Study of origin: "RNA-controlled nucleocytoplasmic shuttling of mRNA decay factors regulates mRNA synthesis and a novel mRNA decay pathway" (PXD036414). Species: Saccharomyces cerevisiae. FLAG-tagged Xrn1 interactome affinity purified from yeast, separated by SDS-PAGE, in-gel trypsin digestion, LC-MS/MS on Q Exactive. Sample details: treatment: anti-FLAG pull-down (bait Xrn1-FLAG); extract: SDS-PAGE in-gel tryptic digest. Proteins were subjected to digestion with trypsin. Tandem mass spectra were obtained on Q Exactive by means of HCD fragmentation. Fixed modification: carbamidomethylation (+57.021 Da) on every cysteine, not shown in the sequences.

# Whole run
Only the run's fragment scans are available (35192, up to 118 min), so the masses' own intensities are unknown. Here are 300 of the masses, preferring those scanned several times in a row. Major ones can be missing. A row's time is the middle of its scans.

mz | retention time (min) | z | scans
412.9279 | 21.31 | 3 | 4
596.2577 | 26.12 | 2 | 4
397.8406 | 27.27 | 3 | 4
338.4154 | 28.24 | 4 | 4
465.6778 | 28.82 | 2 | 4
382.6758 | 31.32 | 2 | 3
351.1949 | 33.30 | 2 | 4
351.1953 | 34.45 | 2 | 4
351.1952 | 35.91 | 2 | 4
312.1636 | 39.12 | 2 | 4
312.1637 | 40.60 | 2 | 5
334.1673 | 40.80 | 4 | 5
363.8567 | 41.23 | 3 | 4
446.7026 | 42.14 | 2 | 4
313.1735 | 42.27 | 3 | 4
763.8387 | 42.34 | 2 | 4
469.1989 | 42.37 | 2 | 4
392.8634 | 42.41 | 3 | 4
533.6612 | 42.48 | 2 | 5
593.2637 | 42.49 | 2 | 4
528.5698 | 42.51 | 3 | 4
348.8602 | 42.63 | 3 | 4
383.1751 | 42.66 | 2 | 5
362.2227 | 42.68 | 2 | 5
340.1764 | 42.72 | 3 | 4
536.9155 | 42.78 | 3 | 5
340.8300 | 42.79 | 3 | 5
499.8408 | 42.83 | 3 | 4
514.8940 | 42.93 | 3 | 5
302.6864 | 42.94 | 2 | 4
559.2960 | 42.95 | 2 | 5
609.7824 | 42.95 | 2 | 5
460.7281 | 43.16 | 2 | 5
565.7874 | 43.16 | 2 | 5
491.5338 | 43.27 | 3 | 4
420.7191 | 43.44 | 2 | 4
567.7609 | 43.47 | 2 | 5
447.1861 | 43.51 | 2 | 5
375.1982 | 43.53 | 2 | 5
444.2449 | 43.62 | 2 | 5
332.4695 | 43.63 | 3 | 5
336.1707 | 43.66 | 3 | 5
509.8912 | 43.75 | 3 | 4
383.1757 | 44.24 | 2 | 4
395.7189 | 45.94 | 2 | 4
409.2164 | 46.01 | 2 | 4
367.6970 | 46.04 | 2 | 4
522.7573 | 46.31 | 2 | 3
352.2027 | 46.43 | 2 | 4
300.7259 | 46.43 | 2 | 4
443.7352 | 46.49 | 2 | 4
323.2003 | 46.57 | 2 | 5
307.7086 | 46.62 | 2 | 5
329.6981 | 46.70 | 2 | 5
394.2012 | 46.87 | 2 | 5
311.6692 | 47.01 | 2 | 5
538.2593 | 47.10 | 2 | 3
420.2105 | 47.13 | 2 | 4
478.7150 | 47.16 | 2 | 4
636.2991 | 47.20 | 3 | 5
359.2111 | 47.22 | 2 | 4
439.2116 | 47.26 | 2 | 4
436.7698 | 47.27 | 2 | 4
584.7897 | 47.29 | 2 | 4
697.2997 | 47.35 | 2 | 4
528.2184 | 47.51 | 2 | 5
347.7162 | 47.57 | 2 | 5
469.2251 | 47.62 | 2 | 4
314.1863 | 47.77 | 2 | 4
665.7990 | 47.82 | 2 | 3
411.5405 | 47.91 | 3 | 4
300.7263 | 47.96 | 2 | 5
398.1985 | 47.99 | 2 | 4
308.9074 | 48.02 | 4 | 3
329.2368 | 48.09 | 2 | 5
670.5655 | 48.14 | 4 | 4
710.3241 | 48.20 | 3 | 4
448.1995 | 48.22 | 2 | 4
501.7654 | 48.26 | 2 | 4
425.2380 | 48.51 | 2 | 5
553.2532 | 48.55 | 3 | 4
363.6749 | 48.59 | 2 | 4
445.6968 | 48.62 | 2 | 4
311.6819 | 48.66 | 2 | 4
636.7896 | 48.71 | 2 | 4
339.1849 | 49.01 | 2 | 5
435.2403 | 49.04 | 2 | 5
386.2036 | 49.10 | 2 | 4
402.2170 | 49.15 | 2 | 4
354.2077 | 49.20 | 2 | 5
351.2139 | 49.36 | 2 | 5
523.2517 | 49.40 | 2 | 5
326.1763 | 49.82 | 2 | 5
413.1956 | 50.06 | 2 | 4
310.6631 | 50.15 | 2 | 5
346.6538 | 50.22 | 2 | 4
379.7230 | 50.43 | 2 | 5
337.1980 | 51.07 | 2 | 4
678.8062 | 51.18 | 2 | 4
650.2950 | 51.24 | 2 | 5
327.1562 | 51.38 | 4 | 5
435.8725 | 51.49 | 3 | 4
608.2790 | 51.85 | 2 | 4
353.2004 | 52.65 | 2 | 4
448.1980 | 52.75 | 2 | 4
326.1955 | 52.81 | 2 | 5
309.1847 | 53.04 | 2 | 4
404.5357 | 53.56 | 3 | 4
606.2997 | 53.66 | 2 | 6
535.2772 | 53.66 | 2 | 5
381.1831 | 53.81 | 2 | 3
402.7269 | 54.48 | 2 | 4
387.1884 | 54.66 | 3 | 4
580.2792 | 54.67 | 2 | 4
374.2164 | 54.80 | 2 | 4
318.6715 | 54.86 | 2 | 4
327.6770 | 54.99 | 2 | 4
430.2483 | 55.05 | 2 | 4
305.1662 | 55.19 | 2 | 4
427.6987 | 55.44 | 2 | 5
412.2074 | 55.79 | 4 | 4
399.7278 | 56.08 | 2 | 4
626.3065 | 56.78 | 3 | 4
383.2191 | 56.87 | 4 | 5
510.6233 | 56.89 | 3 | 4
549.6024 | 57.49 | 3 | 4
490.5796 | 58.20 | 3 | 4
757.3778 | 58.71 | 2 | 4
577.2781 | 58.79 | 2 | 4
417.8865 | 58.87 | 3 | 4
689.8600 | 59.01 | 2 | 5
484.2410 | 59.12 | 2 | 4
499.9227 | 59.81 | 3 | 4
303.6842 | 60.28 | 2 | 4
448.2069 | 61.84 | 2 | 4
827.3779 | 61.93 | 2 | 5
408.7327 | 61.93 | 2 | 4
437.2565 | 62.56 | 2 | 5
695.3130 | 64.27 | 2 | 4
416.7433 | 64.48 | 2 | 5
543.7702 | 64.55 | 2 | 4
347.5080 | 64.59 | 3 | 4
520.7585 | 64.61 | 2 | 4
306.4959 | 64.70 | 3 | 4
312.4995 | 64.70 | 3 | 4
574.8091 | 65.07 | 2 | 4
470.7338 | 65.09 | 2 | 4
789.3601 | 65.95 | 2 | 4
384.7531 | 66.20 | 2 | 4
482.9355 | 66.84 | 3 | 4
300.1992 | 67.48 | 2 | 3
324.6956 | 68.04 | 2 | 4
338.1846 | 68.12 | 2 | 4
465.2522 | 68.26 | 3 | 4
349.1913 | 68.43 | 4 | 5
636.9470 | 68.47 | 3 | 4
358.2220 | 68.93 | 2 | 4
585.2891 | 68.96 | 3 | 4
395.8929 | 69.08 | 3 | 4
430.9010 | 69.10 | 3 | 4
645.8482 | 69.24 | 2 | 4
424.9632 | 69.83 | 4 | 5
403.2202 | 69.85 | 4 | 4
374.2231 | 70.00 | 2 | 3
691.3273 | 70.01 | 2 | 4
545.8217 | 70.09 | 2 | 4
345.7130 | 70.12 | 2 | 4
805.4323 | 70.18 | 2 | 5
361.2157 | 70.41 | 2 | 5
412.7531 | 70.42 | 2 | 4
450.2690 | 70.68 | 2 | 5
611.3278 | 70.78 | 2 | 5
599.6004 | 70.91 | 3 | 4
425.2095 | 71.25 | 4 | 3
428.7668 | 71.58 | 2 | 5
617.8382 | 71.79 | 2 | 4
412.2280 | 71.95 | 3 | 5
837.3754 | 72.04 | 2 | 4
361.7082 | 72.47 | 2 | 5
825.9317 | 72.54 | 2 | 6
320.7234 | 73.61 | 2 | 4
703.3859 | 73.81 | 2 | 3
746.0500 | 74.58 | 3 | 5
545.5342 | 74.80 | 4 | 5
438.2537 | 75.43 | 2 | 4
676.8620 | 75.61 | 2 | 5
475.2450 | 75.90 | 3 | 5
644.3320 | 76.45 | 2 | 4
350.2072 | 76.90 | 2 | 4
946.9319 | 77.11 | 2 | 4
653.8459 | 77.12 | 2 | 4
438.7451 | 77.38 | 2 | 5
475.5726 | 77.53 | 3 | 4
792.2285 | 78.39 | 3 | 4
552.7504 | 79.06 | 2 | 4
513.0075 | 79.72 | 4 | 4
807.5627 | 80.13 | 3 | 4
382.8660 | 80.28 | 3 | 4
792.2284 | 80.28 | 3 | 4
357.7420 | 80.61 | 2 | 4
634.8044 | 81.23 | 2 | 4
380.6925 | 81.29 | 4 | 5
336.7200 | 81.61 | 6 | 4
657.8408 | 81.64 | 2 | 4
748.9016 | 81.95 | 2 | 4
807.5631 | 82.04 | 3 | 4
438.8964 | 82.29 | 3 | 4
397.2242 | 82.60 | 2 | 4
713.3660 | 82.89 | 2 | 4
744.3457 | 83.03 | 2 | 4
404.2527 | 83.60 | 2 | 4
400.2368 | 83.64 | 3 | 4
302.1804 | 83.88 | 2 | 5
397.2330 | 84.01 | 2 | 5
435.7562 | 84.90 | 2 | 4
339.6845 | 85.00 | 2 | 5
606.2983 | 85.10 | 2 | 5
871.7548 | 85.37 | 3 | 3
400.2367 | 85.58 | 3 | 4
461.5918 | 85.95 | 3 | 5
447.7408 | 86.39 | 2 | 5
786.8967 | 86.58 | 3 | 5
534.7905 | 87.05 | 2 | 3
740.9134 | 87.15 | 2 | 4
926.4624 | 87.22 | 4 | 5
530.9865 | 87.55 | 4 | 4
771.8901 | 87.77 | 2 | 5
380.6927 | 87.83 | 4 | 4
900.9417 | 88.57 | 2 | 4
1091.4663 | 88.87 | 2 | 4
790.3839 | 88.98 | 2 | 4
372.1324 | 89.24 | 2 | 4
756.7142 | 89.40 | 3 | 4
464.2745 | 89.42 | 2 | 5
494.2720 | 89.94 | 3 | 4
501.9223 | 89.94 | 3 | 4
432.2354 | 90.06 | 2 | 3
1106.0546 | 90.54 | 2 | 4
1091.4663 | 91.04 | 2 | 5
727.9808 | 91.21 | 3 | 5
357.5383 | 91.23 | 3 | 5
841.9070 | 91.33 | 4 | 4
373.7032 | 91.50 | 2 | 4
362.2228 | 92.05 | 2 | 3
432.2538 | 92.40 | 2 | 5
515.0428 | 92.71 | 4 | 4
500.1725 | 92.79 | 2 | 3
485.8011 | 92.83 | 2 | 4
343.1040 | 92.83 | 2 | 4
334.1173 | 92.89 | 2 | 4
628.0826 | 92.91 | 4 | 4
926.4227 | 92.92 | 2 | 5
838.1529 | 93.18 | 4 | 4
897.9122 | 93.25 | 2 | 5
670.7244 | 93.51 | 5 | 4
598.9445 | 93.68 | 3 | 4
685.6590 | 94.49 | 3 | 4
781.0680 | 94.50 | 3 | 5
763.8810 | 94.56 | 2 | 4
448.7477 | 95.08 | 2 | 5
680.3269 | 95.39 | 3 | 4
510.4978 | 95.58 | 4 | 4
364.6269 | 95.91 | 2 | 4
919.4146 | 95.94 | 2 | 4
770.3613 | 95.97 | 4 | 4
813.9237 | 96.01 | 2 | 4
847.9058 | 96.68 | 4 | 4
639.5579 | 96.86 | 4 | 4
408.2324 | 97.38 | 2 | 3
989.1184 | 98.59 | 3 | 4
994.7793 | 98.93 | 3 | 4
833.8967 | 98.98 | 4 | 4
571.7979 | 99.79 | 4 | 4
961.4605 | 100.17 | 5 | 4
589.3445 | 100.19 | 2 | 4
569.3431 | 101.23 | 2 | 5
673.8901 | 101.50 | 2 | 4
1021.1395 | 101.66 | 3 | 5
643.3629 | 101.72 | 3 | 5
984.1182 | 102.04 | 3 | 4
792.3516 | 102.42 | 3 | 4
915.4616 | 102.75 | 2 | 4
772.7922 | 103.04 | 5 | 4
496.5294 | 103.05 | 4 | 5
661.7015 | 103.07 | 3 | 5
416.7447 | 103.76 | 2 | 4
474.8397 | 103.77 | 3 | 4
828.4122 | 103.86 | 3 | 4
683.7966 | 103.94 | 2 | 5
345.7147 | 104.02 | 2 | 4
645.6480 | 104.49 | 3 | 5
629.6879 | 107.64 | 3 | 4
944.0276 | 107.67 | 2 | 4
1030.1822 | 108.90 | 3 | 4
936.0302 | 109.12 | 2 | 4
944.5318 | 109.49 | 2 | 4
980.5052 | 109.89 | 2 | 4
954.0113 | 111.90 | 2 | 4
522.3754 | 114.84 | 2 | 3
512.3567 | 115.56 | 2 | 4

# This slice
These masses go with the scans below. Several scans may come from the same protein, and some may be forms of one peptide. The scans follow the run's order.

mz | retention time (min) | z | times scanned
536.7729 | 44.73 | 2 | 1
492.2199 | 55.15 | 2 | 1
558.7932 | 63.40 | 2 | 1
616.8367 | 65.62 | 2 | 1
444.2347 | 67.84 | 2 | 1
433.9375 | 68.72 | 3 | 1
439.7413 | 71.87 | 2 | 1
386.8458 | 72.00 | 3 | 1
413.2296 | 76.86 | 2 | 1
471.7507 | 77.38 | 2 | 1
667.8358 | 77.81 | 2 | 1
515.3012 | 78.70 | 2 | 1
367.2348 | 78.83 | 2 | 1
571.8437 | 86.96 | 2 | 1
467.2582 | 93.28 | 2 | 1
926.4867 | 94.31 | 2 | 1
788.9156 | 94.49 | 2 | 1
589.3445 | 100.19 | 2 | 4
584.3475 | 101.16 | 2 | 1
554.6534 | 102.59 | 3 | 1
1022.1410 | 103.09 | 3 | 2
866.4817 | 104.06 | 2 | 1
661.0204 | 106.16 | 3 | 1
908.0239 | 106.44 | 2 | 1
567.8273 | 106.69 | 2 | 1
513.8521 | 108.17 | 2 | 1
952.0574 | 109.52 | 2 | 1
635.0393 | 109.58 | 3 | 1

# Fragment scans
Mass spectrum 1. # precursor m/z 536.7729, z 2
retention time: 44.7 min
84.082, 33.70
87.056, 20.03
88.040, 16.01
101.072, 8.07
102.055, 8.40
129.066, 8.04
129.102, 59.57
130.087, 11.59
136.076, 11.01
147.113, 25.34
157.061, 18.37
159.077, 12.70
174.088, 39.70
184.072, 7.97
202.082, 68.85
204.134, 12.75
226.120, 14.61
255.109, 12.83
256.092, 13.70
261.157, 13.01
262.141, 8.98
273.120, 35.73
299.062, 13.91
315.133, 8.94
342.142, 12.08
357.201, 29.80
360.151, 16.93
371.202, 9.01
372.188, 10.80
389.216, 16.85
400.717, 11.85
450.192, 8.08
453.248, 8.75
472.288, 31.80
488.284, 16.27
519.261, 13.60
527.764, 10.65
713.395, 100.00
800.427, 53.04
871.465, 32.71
Peptide: NSASPQVQNK (very strong)
From: U3 small nucleolar RNA-associated protein 10 (UTP10, P42945)
Ion assignments: 713.395 is y6; 202.082 is b2; 129.102 is y1-H2O; 800.427 is y7; 174.088 is a2; 273.120 is b3; 84.082 is immonium K-NH3; 871.465 is y8; 357.201 is y6(2+); 147.113 is y1; 87.056 is a1; 360.151 is b4; 389.216 is y3; 488.284 is y4; 226.120 is int(PQ); 256.092 is b3-NH3; 261.157 is y2; 255.109 is b3-H2O; 159.077 is int(SA); 342.142 is b4-H2O; 400.717 is y7(2+); 130.087 is y1-NH3; 372.188 is y3-NH3; 527.764 is precursor-H2O(2+); 371.202 is y3-H2O; 453.248 is int(PQVQ); 101.072 is immonium Q; 184.072 is b2-H2O

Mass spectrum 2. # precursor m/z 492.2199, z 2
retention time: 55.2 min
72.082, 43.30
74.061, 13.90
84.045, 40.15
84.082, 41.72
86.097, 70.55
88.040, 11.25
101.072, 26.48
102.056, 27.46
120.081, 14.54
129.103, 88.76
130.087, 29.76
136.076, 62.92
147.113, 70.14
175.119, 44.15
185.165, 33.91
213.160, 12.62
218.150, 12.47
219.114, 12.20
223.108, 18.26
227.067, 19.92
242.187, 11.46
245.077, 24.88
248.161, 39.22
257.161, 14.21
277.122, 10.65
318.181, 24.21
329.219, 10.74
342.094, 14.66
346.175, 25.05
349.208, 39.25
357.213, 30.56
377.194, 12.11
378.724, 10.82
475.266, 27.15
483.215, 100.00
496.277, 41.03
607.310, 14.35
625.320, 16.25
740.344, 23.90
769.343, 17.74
Peptide: QDDEFTTK (very strong)
From: U3 small nucleolar RNA-associated protein 10 (UTP10, P42945)
Ion assignments: 483.215 is precursor-H2O(2+); 129.103 is y1-H2O; 147.113 is y1; 84.082 is immonium K-NH3; 496.277 is y4; 84.045 is immonium E-H2O; 349.208 is y3; 248.161 is y2; 130.087 is y1-NH3; 102.056 is immonium E; 101.072 is a1; 740.344 is y6; 227.067 is b2-NH3; 625.320 is y5; 342.094 is b3-NH3; 120.081 is immonium F; 607.310 is y5-H2O; 74.061 is immonium T; 88.040 is immonium D

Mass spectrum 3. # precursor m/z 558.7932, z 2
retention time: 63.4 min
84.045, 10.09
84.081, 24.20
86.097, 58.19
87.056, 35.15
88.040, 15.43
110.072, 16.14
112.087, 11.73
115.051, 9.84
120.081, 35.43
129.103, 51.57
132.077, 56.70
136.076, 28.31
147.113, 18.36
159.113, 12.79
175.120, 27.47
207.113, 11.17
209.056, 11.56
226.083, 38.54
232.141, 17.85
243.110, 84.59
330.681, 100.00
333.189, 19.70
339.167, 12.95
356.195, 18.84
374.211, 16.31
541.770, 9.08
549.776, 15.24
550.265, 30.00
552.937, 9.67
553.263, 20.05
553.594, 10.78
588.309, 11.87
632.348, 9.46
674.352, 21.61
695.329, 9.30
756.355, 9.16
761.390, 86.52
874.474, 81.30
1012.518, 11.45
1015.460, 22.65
Peptide: NQLSNNLTGR (very strong)
From: Origin recognition complex subunit 4 (ORC4, P54791)
Ion assignments: 761.390 is y7; 243.110 is b2; 874.474 is y8; 86.097 is immonium L/I; 226.083 is b2-NH3; 87.056 is a1; 175.120 is y1; 674.352 is y6; 333.189 is y3; 356.195 is b3; 232.141 is y2; 339.167 is b3-NH3; 112.087 is immonium R-NH3; 84.045 is immonium Q-NH3

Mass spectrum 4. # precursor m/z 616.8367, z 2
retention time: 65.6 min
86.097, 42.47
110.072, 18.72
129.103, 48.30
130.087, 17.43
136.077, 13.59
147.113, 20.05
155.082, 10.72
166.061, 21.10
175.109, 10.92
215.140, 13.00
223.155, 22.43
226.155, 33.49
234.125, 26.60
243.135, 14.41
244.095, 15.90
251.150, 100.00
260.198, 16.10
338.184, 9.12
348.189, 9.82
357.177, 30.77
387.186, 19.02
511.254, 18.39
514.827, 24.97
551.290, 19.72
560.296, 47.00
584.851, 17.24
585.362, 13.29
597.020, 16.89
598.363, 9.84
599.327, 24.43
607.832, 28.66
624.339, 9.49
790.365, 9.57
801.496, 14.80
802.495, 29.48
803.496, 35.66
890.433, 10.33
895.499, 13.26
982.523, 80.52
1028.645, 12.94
Peptide: LHSASLIYNSK (very strong)
From: U3 small nucleolar RNA-associated protein 10 (UTP10, P42945)
Ion assignments: 251.150 is b2; 982.523 is y9; 129.103 is y1-H2O; 560.296 is y10(2+); 86.097 is immonium L/I; 607.832 is precursor-H2O(2+); 223.155 is a2; 147.113 is y1; 551.290 is y10-H2O(2+); 110.072 is immonium H; 511.254 is y4; 130.087 is y1-NH3; 136.077 is immonium Y; 895.499 is y8; 348.189 is y3; 624.339 is y5; 338.184 is b3

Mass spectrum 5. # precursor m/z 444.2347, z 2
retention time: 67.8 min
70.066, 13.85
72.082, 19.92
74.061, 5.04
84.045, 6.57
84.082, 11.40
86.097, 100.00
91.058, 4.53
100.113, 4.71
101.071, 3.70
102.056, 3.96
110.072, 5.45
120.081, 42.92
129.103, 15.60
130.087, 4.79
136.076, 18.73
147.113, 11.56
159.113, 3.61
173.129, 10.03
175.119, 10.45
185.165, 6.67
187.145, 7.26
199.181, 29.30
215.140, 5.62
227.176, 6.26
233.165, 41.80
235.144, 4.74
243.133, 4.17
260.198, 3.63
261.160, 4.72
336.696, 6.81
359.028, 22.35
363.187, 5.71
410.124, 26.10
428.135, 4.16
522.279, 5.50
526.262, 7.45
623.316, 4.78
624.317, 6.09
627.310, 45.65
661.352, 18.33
Peptide: FITSYTR (strong)
From: U3 small nucleolar RNA-associated protein 10 (UTP10, P42945)
Ion assignments: 86.097 is immonium L/I; 627.310 is y5; 120.081 is immonium F; 233.165 is a2; 136.076 is immonium Y; 175.119 is y1; 526.262 is y4; 187.145 is int(IT-CO); 215.140 is int(IT); 74.061 is immonium T; 261.160 is b2

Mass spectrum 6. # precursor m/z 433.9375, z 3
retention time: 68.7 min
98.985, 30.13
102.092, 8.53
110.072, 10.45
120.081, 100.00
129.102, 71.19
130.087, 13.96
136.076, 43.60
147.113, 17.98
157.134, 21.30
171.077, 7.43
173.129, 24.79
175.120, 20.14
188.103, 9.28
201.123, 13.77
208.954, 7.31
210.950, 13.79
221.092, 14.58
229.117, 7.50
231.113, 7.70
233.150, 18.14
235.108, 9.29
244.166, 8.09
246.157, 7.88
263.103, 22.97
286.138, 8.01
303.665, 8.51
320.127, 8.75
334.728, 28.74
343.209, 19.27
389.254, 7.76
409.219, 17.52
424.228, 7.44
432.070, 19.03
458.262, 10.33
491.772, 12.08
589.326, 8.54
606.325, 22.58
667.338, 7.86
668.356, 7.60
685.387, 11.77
Peptide: KLDTLNVQLKK (strong)
From: Nuclear segregation protein BFR1 (BFR1, P38934)
Ion assignments: 129.102 is y1-H2O; 147.113 is y1; 130.087 is y1-NH3; 685.387 is b6; 458.262 is b4; 668.356 is b6-NH3

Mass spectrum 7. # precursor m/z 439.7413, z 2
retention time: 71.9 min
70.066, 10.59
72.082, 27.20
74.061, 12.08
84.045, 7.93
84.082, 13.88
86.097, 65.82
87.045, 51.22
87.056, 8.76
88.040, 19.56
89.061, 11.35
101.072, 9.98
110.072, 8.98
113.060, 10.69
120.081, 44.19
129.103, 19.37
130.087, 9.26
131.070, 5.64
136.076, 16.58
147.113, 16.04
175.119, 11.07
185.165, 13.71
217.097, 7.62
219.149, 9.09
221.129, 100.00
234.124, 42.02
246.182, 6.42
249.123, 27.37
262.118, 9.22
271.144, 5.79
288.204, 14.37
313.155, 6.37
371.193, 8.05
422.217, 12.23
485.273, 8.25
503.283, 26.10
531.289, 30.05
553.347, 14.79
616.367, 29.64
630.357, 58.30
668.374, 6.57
Peptide: TFVNEIR (strong)
From: V-type proton ATPase subunit a, vacuolar isoform (VPH1, P32563)
Ion assignments: 221.129 is a2; 86.097 is immonium L/I; 630.357 is y5; 120.081 is immonium F; 531.289 is y4; 249.123 is b2; 72.082 is immonium V; 288.204 is y2; 74.061 is a1; 175.119 is y1; 87.056 is immonium N; 84.045 is immonium E-H2O

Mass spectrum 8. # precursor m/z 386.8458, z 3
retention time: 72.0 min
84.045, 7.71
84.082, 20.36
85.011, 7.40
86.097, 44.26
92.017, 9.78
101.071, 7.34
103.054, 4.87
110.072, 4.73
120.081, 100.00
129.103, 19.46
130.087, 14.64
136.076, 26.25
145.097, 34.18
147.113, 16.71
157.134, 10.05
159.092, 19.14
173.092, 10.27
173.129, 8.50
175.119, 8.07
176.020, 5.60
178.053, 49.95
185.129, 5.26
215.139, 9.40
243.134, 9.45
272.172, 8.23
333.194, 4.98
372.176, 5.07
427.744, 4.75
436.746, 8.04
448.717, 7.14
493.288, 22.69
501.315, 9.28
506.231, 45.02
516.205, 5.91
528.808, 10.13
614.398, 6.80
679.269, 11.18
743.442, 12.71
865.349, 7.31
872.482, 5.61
Peptide: FDRDEYWK (very strong)
From: U3 small nucleolar RNA-associated protein 10 (UTP10, P42945)
Ion assignments: 120.081 is immonium F; 506.231 is y7(2+); 136.076 is immonium Y; 84.082 is immonium K-NH3; 129.103 is y1-H2O; 159.092 is immonium W; 147.113 is y1; 130.087 is y1-NH3; 84.045 is immonium E-H2O; 448.717 is y6(2+); 516.205 is int(DRDE); 333.194 is y2

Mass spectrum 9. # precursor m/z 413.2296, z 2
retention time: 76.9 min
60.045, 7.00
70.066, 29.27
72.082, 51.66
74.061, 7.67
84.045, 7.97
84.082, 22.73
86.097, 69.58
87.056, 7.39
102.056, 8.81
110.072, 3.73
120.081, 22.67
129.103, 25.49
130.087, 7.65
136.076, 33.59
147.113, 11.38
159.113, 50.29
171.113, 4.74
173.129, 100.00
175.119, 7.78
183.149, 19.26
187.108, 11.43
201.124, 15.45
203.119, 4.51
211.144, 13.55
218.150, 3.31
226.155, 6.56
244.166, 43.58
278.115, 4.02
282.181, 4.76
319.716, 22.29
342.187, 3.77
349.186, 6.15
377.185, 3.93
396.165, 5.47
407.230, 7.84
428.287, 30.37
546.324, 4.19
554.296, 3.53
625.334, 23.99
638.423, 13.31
Peptide: SIAFYPK (very strong)
From: U3 small nucleolar RNA-associated protein 10 (UTP10, P42945)
Ion assignments: 173.129 is a2; 86.097 is immonium L/I; 244.166 is y2; 136.076 is immonium Y; 70.066 is immonium P; 129.103 is y1-H2O; 625.334 is y5; 84.082 is immonium K-NH3; 120.081 is immonium F; 201.124 is b2; 147.113 is y1; 407.230 is y3; 130.087 is y1-NH3; 60.045 is a1; 226.155 is y2-H2O; 554.296 is y4

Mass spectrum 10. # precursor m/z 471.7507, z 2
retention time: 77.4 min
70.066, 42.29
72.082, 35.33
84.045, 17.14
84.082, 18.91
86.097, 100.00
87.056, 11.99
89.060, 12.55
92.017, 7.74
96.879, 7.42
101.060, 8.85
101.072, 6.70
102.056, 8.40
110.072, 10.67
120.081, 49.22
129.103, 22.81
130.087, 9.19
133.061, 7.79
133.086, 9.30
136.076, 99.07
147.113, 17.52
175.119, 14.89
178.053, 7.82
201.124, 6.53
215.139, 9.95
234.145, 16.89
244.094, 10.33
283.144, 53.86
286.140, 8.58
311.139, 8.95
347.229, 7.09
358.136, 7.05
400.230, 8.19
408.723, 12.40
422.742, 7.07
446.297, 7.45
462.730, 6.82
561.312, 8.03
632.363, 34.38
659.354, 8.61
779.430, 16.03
Peptide: YFADVISK (very strong)
From: U2 snRNP component HSH155 (HSH155, P49955)
Ion assignments: 86.097 is immonium L/I; 136.076 is immonium Y; 283.144 is a2; 120.081 is immonium F; 72.082 is immonium V; 632.363 is y6; 129.103 is y1-H2O; 84.082 is immonium K-NH3; 147.113 is y1; 234.145 is y2; 779.430 is y7; 215.139 is y4-NH3(2+); 130.087 is y1-NH3; 311.139 is b2; 286.140 is int(ADV); 446.297 is y4; 347.229 is y3; 201.124 is int(IS)

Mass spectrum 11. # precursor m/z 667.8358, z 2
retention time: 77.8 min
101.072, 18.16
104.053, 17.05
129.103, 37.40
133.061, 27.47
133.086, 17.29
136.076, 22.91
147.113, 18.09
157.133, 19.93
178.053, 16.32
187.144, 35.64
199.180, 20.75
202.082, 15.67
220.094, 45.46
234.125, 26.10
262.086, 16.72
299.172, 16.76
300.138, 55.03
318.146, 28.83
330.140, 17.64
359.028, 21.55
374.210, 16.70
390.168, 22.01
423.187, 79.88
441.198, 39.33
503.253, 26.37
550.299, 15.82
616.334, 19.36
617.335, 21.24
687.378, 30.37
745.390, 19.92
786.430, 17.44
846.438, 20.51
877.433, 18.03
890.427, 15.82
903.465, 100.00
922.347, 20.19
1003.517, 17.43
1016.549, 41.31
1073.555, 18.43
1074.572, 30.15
Peptide: LIM(+15.99)ELAVNSQSN (very strong)
From: Carbon catabolite-derepressing protein kinase (SNF1, P06782)
Ion assignments: 220.094 is y2; 687.378 is b6; 133.061 is y1; 503.253 is b4; 390.168 is int(IM(+15.99)E); 199.180 is a2; 616.334 is b5; 101.072 is immonium Q; 330.140 is y3-H2O; 786.430 is b7; 104.053 is immonium M; 374.210 is b3; 202.082 is y2-H2O

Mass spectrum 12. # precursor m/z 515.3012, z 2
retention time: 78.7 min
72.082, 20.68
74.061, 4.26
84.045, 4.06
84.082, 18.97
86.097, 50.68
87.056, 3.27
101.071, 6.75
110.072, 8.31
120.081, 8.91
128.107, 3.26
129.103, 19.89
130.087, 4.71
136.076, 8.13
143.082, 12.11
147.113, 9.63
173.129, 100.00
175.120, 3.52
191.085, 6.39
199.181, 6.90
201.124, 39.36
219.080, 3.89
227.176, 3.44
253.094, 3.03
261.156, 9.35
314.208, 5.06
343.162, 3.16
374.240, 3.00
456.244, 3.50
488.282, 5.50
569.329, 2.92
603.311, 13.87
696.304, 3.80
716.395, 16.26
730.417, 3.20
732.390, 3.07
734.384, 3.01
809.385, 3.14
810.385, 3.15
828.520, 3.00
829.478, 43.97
Peptide: TVLLDNLNK (very strong)
From: U3 small nucleolar RNA-associated protein 10 (UTP10, P42945)
Ion assignments: 173.129 is a2; 86.097 is immonium L/I; 829.478 is y7; 201.124 is b2; 72.082 is immonium V; 129.103 is y1-H2O; 84.082 is immonium K-NH3; 716.395 is y6; 603.311 is y5; 147.113 is y1; 261.156 is y2; 199.181 is int(LL-CO); 488.282 is y4; 314.208 is b3; 130.087 is y1-NH3; 74.061 is a1; 456.244 is int(LLDN); 227.176 is int(LL); 87.056 is immonium N; 343.162 is int(LDN); 374.240 is y3

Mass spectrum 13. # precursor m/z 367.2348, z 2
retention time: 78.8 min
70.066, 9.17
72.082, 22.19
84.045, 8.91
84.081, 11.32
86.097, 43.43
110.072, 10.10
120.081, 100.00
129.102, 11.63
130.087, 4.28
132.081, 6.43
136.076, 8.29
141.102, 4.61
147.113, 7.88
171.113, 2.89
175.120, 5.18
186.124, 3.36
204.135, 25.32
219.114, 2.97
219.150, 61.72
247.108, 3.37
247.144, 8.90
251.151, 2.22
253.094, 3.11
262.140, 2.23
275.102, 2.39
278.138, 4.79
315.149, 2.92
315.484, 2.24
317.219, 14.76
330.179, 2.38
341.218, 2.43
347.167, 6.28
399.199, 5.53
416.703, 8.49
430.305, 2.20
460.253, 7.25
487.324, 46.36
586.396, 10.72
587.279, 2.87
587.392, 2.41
Peptide: FVGLIGK (very strong)
From: U2 snRNP component HSH155 (HSH155, P49955)
Ion assignments: 120.081 is immonium F; 219.150 is a2; 487.324 is y5; 86.097 is immonium L/I; 204.135 is y2; 72.082 is immonium V; 317.219 is y3; 129.102 is y1-H2O; 84.081 is immonium K-NH3; 586.396 is y6; 247.144 is b2; 147.113 is y1; 130.087 is y1-NH3; 186.124 is y2-H2O; 171.113 is int(GL); 341.218 is int(GLIG); 430.305 is y4

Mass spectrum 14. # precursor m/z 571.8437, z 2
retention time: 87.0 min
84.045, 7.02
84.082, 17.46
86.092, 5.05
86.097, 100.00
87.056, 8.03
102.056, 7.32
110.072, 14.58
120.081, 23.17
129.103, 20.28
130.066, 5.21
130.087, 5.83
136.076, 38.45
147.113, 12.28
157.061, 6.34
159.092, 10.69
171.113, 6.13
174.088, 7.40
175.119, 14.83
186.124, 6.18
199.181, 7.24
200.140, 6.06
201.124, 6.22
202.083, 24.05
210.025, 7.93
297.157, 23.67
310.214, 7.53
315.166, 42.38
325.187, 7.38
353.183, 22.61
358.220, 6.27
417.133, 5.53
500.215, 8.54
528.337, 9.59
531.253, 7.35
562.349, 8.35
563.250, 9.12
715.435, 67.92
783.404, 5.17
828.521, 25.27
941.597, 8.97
Peptide: NSIIPLVATSK (strong)
From: Origin recognition complex subunit 4 (ORC4, P54791)
Ion assignments: 86.097 is immonium L/I; 715.435 is y7; 315.166 is b3; 828.521 is y8; 202.083 is b2; 297.157 is b3-H2O; 129.103 is y1-H2O; 84.082 is immonium K-NH3; 147.113 is y1; 941.597 is y9; 87.056 is a1; 310.214 is int(PLV); 174.088 is a2; 358.220 is y7(2+); 201.124 is int(SI); 171.113 is int(VA); 130.087 is y1-NH3

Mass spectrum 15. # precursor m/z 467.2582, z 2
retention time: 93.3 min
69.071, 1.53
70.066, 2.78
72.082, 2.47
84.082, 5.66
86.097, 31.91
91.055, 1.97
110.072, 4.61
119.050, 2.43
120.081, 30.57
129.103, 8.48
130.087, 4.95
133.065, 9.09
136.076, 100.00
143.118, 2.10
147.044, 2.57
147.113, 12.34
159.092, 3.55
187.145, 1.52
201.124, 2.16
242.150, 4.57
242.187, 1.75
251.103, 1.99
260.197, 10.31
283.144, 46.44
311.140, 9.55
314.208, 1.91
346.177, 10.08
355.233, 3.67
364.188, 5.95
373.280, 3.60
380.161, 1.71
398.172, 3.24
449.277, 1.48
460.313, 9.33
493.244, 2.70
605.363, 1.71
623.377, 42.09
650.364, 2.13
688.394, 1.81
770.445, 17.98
Peptide: YFYSLLK (very strong)
From: V-type proton ATPase subunit a, vacuolar isoform (VPH1, P32563)
Ion assignments: 136.076 is immonium Y; 283.144 is a2; 623.377 is y5; 86.097 is immonium L/I; 120.081 is immonium F; 770.445 is y6; 147.113 is y1; 260.197 is y2; 346.177 is int(YSL-H2O); 311.140 is b2; 460.313 is y4; 129.103 is y1-H2O; 364.188 is int(YSL); 84.082 is immonium K-NH3; 130.087 is y1-NH3; 373.280 is y3; 398.172 is int(FYS); 201.124 is int(SL); 251.103 is int(YS); 314.208 is int(SLL); 242.187 is y2-H2O; 605.363 is y5-H2O; 380.161 is int(FYS-H2O)

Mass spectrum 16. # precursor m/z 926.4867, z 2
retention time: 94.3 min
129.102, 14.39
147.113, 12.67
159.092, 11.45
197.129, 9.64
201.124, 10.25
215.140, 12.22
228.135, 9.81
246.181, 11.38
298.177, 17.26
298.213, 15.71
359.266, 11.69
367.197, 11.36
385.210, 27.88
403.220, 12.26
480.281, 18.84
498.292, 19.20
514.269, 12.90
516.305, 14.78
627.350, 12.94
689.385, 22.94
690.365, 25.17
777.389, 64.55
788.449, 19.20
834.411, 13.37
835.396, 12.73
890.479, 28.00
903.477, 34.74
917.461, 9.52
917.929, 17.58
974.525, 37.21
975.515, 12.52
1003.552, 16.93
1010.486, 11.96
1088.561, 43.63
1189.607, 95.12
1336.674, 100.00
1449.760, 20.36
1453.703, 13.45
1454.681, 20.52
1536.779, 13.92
Peptide: LTTSLFTNADVNTDIVK (very strong)
From: U3 small nucleolar RNA-associated protein 10 (UTP10, P42945)
Ion assignments: 1336.674 is y12; 1189.607 is y11; 1088.561 is y10; 974.525 is y9; 903.477 is y8; 385.210 is b4-H2O; 689.385 is y6; 1449.760 is y13; 498.292 is b5-H2O; 788.449 is y7; 298.177 is b3-H2O; 516.305 is b5; 129.102 is y1-H2O; 1536.779 is y14; 147.113 is y1; 403.220 is b4; 215.140 is b2; 359.266 is y3; 246.181 is y2; 201.124 is int(SL); 197.129 is b2-H2O

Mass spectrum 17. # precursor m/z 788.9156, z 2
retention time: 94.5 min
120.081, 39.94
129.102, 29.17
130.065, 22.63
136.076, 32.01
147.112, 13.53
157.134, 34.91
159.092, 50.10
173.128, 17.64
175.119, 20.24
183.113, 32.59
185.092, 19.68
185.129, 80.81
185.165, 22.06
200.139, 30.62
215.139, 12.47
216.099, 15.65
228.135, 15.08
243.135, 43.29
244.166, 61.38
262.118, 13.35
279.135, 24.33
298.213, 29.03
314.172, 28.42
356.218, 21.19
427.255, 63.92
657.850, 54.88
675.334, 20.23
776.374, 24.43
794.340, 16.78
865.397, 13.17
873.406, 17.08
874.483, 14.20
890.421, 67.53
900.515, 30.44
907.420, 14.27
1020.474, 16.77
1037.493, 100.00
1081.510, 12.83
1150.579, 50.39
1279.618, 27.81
Peptide: IAIELFNTTTNDPK (very strong)
From: Ribonuclease P protein component, mitochondrial (RPM2, Q02773)
Ion assignments: 1037.493 is y9; 185.129 is b2; 890.421 is y8; 427.255 is b4; 244.166 is y2; 1150.579 is y10; 243.135 is int(IE); 120.081 is immonium F; 157.134 is a2; 129.102 is y1-H2O; 298.213 is b3; 314.172 is int(AIE); 1279.618 is y11; 776.374 is y7; 356.218 is int(IEL); 675.334 is y6; 1020.474 is y9-NH3; 216.099 is int(NT); 147.112 is y1; 262.118 is int(FN); 215.139 is int(IE-CO)

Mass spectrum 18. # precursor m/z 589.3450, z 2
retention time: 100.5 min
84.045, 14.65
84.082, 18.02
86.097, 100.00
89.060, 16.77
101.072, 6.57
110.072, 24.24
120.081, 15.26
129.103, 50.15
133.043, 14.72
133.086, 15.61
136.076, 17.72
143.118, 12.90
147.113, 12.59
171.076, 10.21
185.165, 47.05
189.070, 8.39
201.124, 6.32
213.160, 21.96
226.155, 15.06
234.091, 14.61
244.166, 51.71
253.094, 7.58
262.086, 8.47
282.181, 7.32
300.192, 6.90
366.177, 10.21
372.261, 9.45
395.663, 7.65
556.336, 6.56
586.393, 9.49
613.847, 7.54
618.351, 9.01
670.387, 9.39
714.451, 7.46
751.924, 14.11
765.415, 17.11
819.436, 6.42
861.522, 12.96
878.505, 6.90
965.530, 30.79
Peptide: VLSLFTEAIGK (very strong)
From: U3 small nucleolar RNA-associated protein 10 (UTP10, P42945)
Ion assignments: 86.097 is immonium L/I; 129.103 is y1-H2O; 185.165 is a2; 965.530 is y9; 213.160 is b2; 84.082 is immonium K-NH3; 765.415 is y7; 120.081 is immonium F; 84.045 is immonium E-H2O; 147.113 is y1; 618.351 is y6; 282.181 is b3-H2O; 300.192 is b3; 878.505 is y8

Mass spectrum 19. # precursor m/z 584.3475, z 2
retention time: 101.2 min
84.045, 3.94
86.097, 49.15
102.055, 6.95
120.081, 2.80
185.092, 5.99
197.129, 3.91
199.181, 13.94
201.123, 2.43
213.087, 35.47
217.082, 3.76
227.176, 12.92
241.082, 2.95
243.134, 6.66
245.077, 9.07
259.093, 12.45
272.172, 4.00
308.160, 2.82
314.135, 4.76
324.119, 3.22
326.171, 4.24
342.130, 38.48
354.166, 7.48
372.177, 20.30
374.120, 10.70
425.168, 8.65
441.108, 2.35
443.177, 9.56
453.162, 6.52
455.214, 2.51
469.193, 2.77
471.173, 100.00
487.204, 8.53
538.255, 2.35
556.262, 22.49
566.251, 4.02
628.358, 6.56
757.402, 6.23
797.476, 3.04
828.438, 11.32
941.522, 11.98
Peptide: ILIAEGWIPR (very strong)
From: V-type proton ATPase subunit a, vacuolar isoform (VPH1, P32563)
Ion assignments: 86.097 is immonium L/I; 199.181 is a2; 227.176 is b2; 941.522 is y8; 828.438 is y7; 102.055 is immonium E; 628.358 is y5; 757.402 is y6; 272.172 is y2; 84.045 is immonium E-H2O

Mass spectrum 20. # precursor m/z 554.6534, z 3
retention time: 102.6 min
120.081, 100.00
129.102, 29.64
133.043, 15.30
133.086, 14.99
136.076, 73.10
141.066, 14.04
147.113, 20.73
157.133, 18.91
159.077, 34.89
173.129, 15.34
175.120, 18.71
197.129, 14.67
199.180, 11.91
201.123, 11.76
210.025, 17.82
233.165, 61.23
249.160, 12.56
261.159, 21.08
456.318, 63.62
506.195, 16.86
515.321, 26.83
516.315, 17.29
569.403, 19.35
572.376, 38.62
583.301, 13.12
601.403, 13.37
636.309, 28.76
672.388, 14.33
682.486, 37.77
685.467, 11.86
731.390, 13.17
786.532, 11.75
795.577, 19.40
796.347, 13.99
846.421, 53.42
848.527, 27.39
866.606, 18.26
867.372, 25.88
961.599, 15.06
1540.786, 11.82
Peptide: QHAADLCAILIPVIK (very strong)
From: U2 snRNP component HSH155 (HSH155, P49955)
Ion assignments: 456.318 is y4; 682.486 is y6; 129.102 is y1-H2O; 636.309 is b6; 867.372 is b8; 147.113 is y1; 795.577 is y7; 569.403 is y5; 866.606 is y8; 506.195 is b5-NH3; 133.043 is immonium C(cam); 796.347 is b7

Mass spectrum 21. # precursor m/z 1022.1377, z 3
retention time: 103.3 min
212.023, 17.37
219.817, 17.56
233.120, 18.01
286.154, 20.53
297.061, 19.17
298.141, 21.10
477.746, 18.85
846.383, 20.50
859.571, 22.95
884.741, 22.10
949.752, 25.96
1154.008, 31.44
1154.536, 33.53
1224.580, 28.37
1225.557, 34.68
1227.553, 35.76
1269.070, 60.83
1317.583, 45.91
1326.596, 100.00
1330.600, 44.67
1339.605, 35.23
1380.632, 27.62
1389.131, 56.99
Peptide: no reliable match

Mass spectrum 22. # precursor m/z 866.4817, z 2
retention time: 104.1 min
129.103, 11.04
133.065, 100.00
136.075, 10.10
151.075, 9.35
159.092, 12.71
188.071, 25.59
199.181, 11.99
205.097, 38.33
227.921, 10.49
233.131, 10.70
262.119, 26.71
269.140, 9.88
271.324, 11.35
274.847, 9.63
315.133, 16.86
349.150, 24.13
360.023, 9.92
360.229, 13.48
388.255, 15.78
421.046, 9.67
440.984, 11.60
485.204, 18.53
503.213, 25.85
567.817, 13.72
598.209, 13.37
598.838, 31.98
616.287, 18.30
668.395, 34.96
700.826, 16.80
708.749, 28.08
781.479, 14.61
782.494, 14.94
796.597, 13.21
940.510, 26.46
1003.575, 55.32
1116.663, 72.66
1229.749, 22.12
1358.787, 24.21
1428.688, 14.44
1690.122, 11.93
Peptide: STGQEIITNLSTVAGLK (strong)
From: U2 snRNP component HSH155 (HSH155, P49955)
Ion assignments: 1116.663 is y11; 1003.575 is y10; 503.213 is b5; 1358.787 is y13; 1229.749 is y12; 485.204 is b5-H2O; 616.287 is b6; 388.255 is y4; 129.103 is y1-H2O

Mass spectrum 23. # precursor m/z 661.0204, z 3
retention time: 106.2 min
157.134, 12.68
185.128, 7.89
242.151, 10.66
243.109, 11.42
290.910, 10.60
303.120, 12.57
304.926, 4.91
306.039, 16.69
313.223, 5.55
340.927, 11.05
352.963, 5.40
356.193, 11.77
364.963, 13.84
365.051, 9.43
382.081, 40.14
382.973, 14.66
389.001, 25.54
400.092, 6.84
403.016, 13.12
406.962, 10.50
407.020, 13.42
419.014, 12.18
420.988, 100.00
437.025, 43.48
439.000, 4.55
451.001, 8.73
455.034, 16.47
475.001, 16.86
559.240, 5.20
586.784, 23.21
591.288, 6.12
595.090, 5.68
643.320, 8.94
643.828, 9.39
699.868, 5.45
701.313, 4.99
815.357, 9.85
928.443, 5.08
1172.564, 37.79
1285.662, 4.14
Peptide: ALGVNQLLPFINAACHSR (very strong)
From: U2 snRNP component HSH155 (HSH155, P49955)
Ion assignments: 1172.564 is y10; 586.784 is y10(2+); 157.134 is a2; 356.193 is int(NQL); 242.151 is b3; 815.357 is y7; 643.320 is y11(2+); 185.128 is b2; 699.868 is y12(2+); 559.240 is y4; 928.443 is y8; 701.313 is y6

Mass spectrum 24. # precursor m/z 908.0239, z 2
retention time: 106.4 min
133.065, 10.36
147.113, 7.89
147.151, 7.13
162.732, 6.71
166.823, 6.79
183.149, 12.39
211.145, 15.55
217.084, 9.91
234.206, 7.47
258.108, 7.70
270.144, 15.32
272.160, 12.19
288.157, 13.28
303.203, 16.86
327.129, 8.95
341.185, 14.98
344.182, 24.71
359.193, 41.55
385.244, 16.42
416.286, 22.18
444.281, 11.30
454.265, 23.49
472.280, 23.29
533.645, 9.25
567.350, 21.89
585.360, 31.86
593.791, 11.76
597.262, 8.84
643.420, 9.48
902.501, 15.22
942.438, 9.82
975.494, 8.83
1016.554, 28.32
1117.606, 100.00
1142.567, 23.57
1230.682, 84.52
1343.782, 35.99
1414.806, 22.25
Peptide: ISSLALITNCVQVLGVK (very strong)
From: U3 small nucleolar RNA-associated protein 10 (UTP10, P42945)
Ion assignments: 1117.606 is y10; 1230.682 is y11; 359.193 is int(SSLA); 1343.782 is y12; 585.360 is b6; 1016.554 is y9; 454.265 is b5-H2O; 472.280 is b5; 1414.806 is y13; 416.286 is y4; 567.350 is b6-H2O; 303.203 is y3; 385.244 is int(SLAL); 270.144 is b3-H2O; 902.501 is y8; 288.157 is b3; 272.160 is int(SLA); 444.281 is a5; 643.420 is y6; 147.113 is y1

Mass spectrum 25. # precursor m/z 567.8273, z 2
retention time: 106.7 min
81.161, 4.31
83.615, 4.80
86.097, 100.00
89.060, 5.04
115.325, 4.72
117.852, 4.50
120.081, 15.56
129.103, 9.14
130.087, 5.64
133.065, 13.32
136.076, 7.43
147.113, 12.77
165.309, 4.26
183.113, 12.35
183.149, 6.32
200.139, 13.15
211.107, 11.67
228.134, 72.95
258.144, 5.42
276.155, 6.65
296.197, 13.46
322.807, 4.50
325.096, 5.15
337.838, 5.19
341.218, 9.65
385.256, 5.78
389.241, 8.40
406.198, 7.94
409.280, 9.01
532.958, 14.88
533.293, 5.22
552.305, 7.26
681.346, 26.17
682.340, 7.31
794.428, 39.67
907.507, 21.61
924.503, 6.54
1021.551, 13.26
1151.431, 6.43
Peptide: LNILEYLEK (very strong)
From: Origin recognition complex subunit 4 (ORC4, P54791)
Ion assignments: 86.097 is immonium L/I; 228.134 is b2; 794.428 is y6; 681.346 is y5; 907.507 is y7; 1021.551 is y8; 200.139 is a2; 147.113 is y1; 211.107 is b2-NH3; 341.218 is b3; 129.103 is y1-H2O; 389.241 is y3; 406.198 is int(LEY); 136.076 is immonium Y; 552.305 is y4; 276.155 is y2; 130.087 is y1-NH3; 258.144 is y2-H2O

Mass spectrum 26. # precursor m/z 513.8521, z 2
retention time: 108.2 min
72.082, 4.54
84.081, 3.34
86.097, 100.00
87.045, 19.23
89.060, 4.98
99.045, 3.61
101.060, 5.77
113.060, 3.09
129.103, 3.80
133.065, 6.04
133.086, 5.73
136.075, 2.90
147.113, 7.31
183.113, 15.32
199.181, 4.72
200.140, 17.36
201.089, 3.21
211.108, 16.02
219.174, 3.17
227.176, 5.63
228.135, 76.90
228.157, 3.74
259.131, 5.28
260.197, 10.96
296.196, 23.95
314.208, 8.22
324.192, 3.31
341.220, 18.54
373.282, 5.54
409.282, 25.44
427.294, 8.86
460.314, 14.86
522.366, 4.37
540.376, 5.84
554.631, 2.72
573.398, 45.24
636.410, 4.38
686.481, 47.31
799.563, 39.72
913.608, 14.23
Peptide: LNIILSLLK (very strong)
From: U3 small nucleolar RNA-associated protein 10 (UTP10, P42945)
Ion assignments: 86.097 is immonium L/I; 228.135 is b2; 686.481 is y6; 573.398 is y5; 799.563 is y7; 296.196 is int(ILS-H2O); 341.220 is b3; 200.140 is a2; 211.108 is b2-NH3; 460.314 is y4; 913.608 is y8; 260.197 is y2; 427.294 is int(IILS); 314.208 is int(ILS); 147.113 is y1; 227.176 is int(II); 373.282 is y3; 199.181 is int(II-CO); 636.410 is b6-H2O; 129.103 is y1-H2O; 84.081 is immonium K-NH3; 324.192 is b3-NH3

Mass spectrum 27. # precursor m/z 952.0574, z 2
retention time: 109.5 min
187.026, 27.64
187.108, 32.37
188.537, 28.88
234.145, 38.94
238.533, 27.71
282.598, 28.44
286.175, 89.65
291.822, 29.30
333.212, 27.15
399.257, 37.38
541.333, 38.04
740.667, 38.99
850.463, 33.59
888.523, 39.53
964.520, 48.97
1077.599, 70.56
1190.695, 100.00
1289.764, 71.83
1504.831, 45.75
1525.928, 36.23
Peptide: SVVISQVILNTMTALVSK (strong)
From: U3 small nucleolar RNA-associated protein 10 (UTP10, P42945)
Ion assignments: 1190.695 is y11; 286.175 is b3; 1289.764 is y12; 1077.599 is y10; 964.520 is y9; 1504.831 is y14; 234.145 is y2; 399.257 is b4; 850.463 is y8; 187.108 is b2; 333.212 is y3

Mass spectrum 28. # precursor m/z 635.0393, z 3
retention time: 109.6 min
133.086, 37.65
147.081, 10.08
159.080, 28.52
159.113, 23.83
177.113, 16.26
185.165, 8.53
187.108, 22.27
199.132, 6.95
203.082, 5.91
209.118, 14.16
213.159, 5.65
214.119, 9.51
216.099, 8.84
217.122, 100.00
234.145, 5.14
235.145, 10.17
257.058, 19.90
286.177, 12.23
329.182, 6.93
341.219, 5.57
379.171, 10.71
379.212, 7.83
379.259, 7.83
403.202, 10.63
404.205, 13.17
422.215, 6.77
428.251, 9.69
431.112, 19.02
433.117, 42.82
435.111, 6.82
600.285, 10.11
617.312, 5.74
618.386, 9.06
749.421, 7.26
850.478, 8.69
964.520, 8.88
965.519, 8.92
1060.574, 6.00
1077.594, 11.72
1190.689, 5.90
Same neutral mass as scan 27, in a different charge state and at about the same time. The peaks in common include scan 27's b2, b3, y2, y8, y9, y10 and y11.
Peptide: SVVISQVILNTMTALVSK (very strong)
From: U3 small nucleolar RNA-associated protein 10 (UTP10, P42945)
Ion assignments: 217.122 is y2-NH3; 159.113 is a2; 187.108 is b2; 286.177 is b3; 1077.594 is y10; 428.251 is int(VISQ); 618.386 is y6; 965.519 is y9+i; 964.520 is y9; 850.478 is y8; 749.421 is y7; 329.182 is int(ISQ); 1060.574 is y10-NH3; 1190.689 is y11; 341.219 is int(QVI); 234.145 is y2

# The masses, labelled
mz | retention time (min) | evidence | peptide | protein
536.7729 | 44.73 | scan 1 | NSASPQVQNK | UTP10
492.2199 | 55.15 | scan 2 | QDDEFTTK | UTP10
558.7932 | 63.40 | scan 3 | NQLSNNLTGR | ORC4
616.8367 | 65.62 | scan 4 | LHSASLIYNSK | UTP10
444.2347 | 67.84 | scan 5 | FITSYTR | UTP10
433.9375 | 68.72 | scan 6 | KLDTLNVQLKK | BFR1
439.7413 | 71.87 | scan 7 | TFVNEIR | VPH1
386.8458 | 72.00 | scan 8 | FDRDEYWK | UTP10
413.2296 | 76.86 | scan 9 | SIAFYPK | UTP10
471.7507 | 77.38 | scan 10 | YFADVISK | HSH155
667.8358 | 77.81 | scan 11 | LIM(+15.99)ELAVNSQSN | SNF1
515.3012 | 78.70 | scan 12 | TVLLDNLNK | UTP10
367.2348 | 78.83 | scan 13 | FVGLIGK | HSH155
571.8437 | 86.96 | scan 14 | NSIIPLVATSK | ORC4
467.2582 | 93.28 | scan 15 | YFYSLLK | VPH1
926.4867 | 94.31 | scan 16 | LTTSLFTNADVNTDIVK | UTP10
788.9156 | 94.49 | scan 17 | IAIELFNTTTNDPK | RPM2
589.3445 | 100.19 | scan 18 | VLSLFTEAIGK | UTP10
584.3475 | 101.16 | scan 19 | ILIAEGWIPR | VPH1
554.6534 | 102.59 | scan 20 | QHAADLCAILIPVIK | HSH155
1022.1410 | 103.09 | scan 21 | not assigned | -
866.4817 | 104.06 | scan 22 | STGQEIITNLSTVAGLK | HSH155
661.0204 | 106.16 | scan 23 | ALGVNQLLPFINAACHSR | HSH155
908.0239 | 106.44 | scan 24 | ISSLALITNCVQVLGVK | UTP10
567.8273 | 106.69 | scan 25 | LNILEYLEK | ORC4
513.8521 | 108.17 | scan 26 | LNIILSLLK | UTP10
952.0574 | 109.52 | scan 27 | SVVISQVILNTMTALVSK | UTP10
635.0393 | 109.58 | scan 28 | SVVISQVILNTMTALVSK | UTP10

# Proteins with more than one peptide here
- Scans 1, 2, 4, 5, 8, 9, 12, 16, 18, 24, 26, 27 and 28: 12 peptides of U3 small nucleolar RNA-associated protein 10 (UTP10, P42945). These scans cover residues 28-38, 347-353, 363-371, 433-449, 494-504, 668-676, 931-940, 974-981, 1302-1319, 1349-1372 and 1632-1639 of its 1769 residues.
- Scans 3, 14 and 25: 3 peptides of Origin recognition complex subunit 4 (ORC4, P54791). These scans cover residues 254-262, 339-349 and 370-379 of its 529 residues.
- Scans 7, 15 and 19: 3 peptides of V-type proton ATPase subunit a, vacuolar isoform (VPH1, P32563). These scans cover residues 54-60, 71-77 and 334-343 of its 840 residues.
- Scans 10, 13, 20, 22 and 23: 5 peptides of U2 snRNP component HSH155 (HSH155, P49955). These scans cover residues 143-150, 260-276, 307-324, 618-632 and 707-713 of its 971 residues.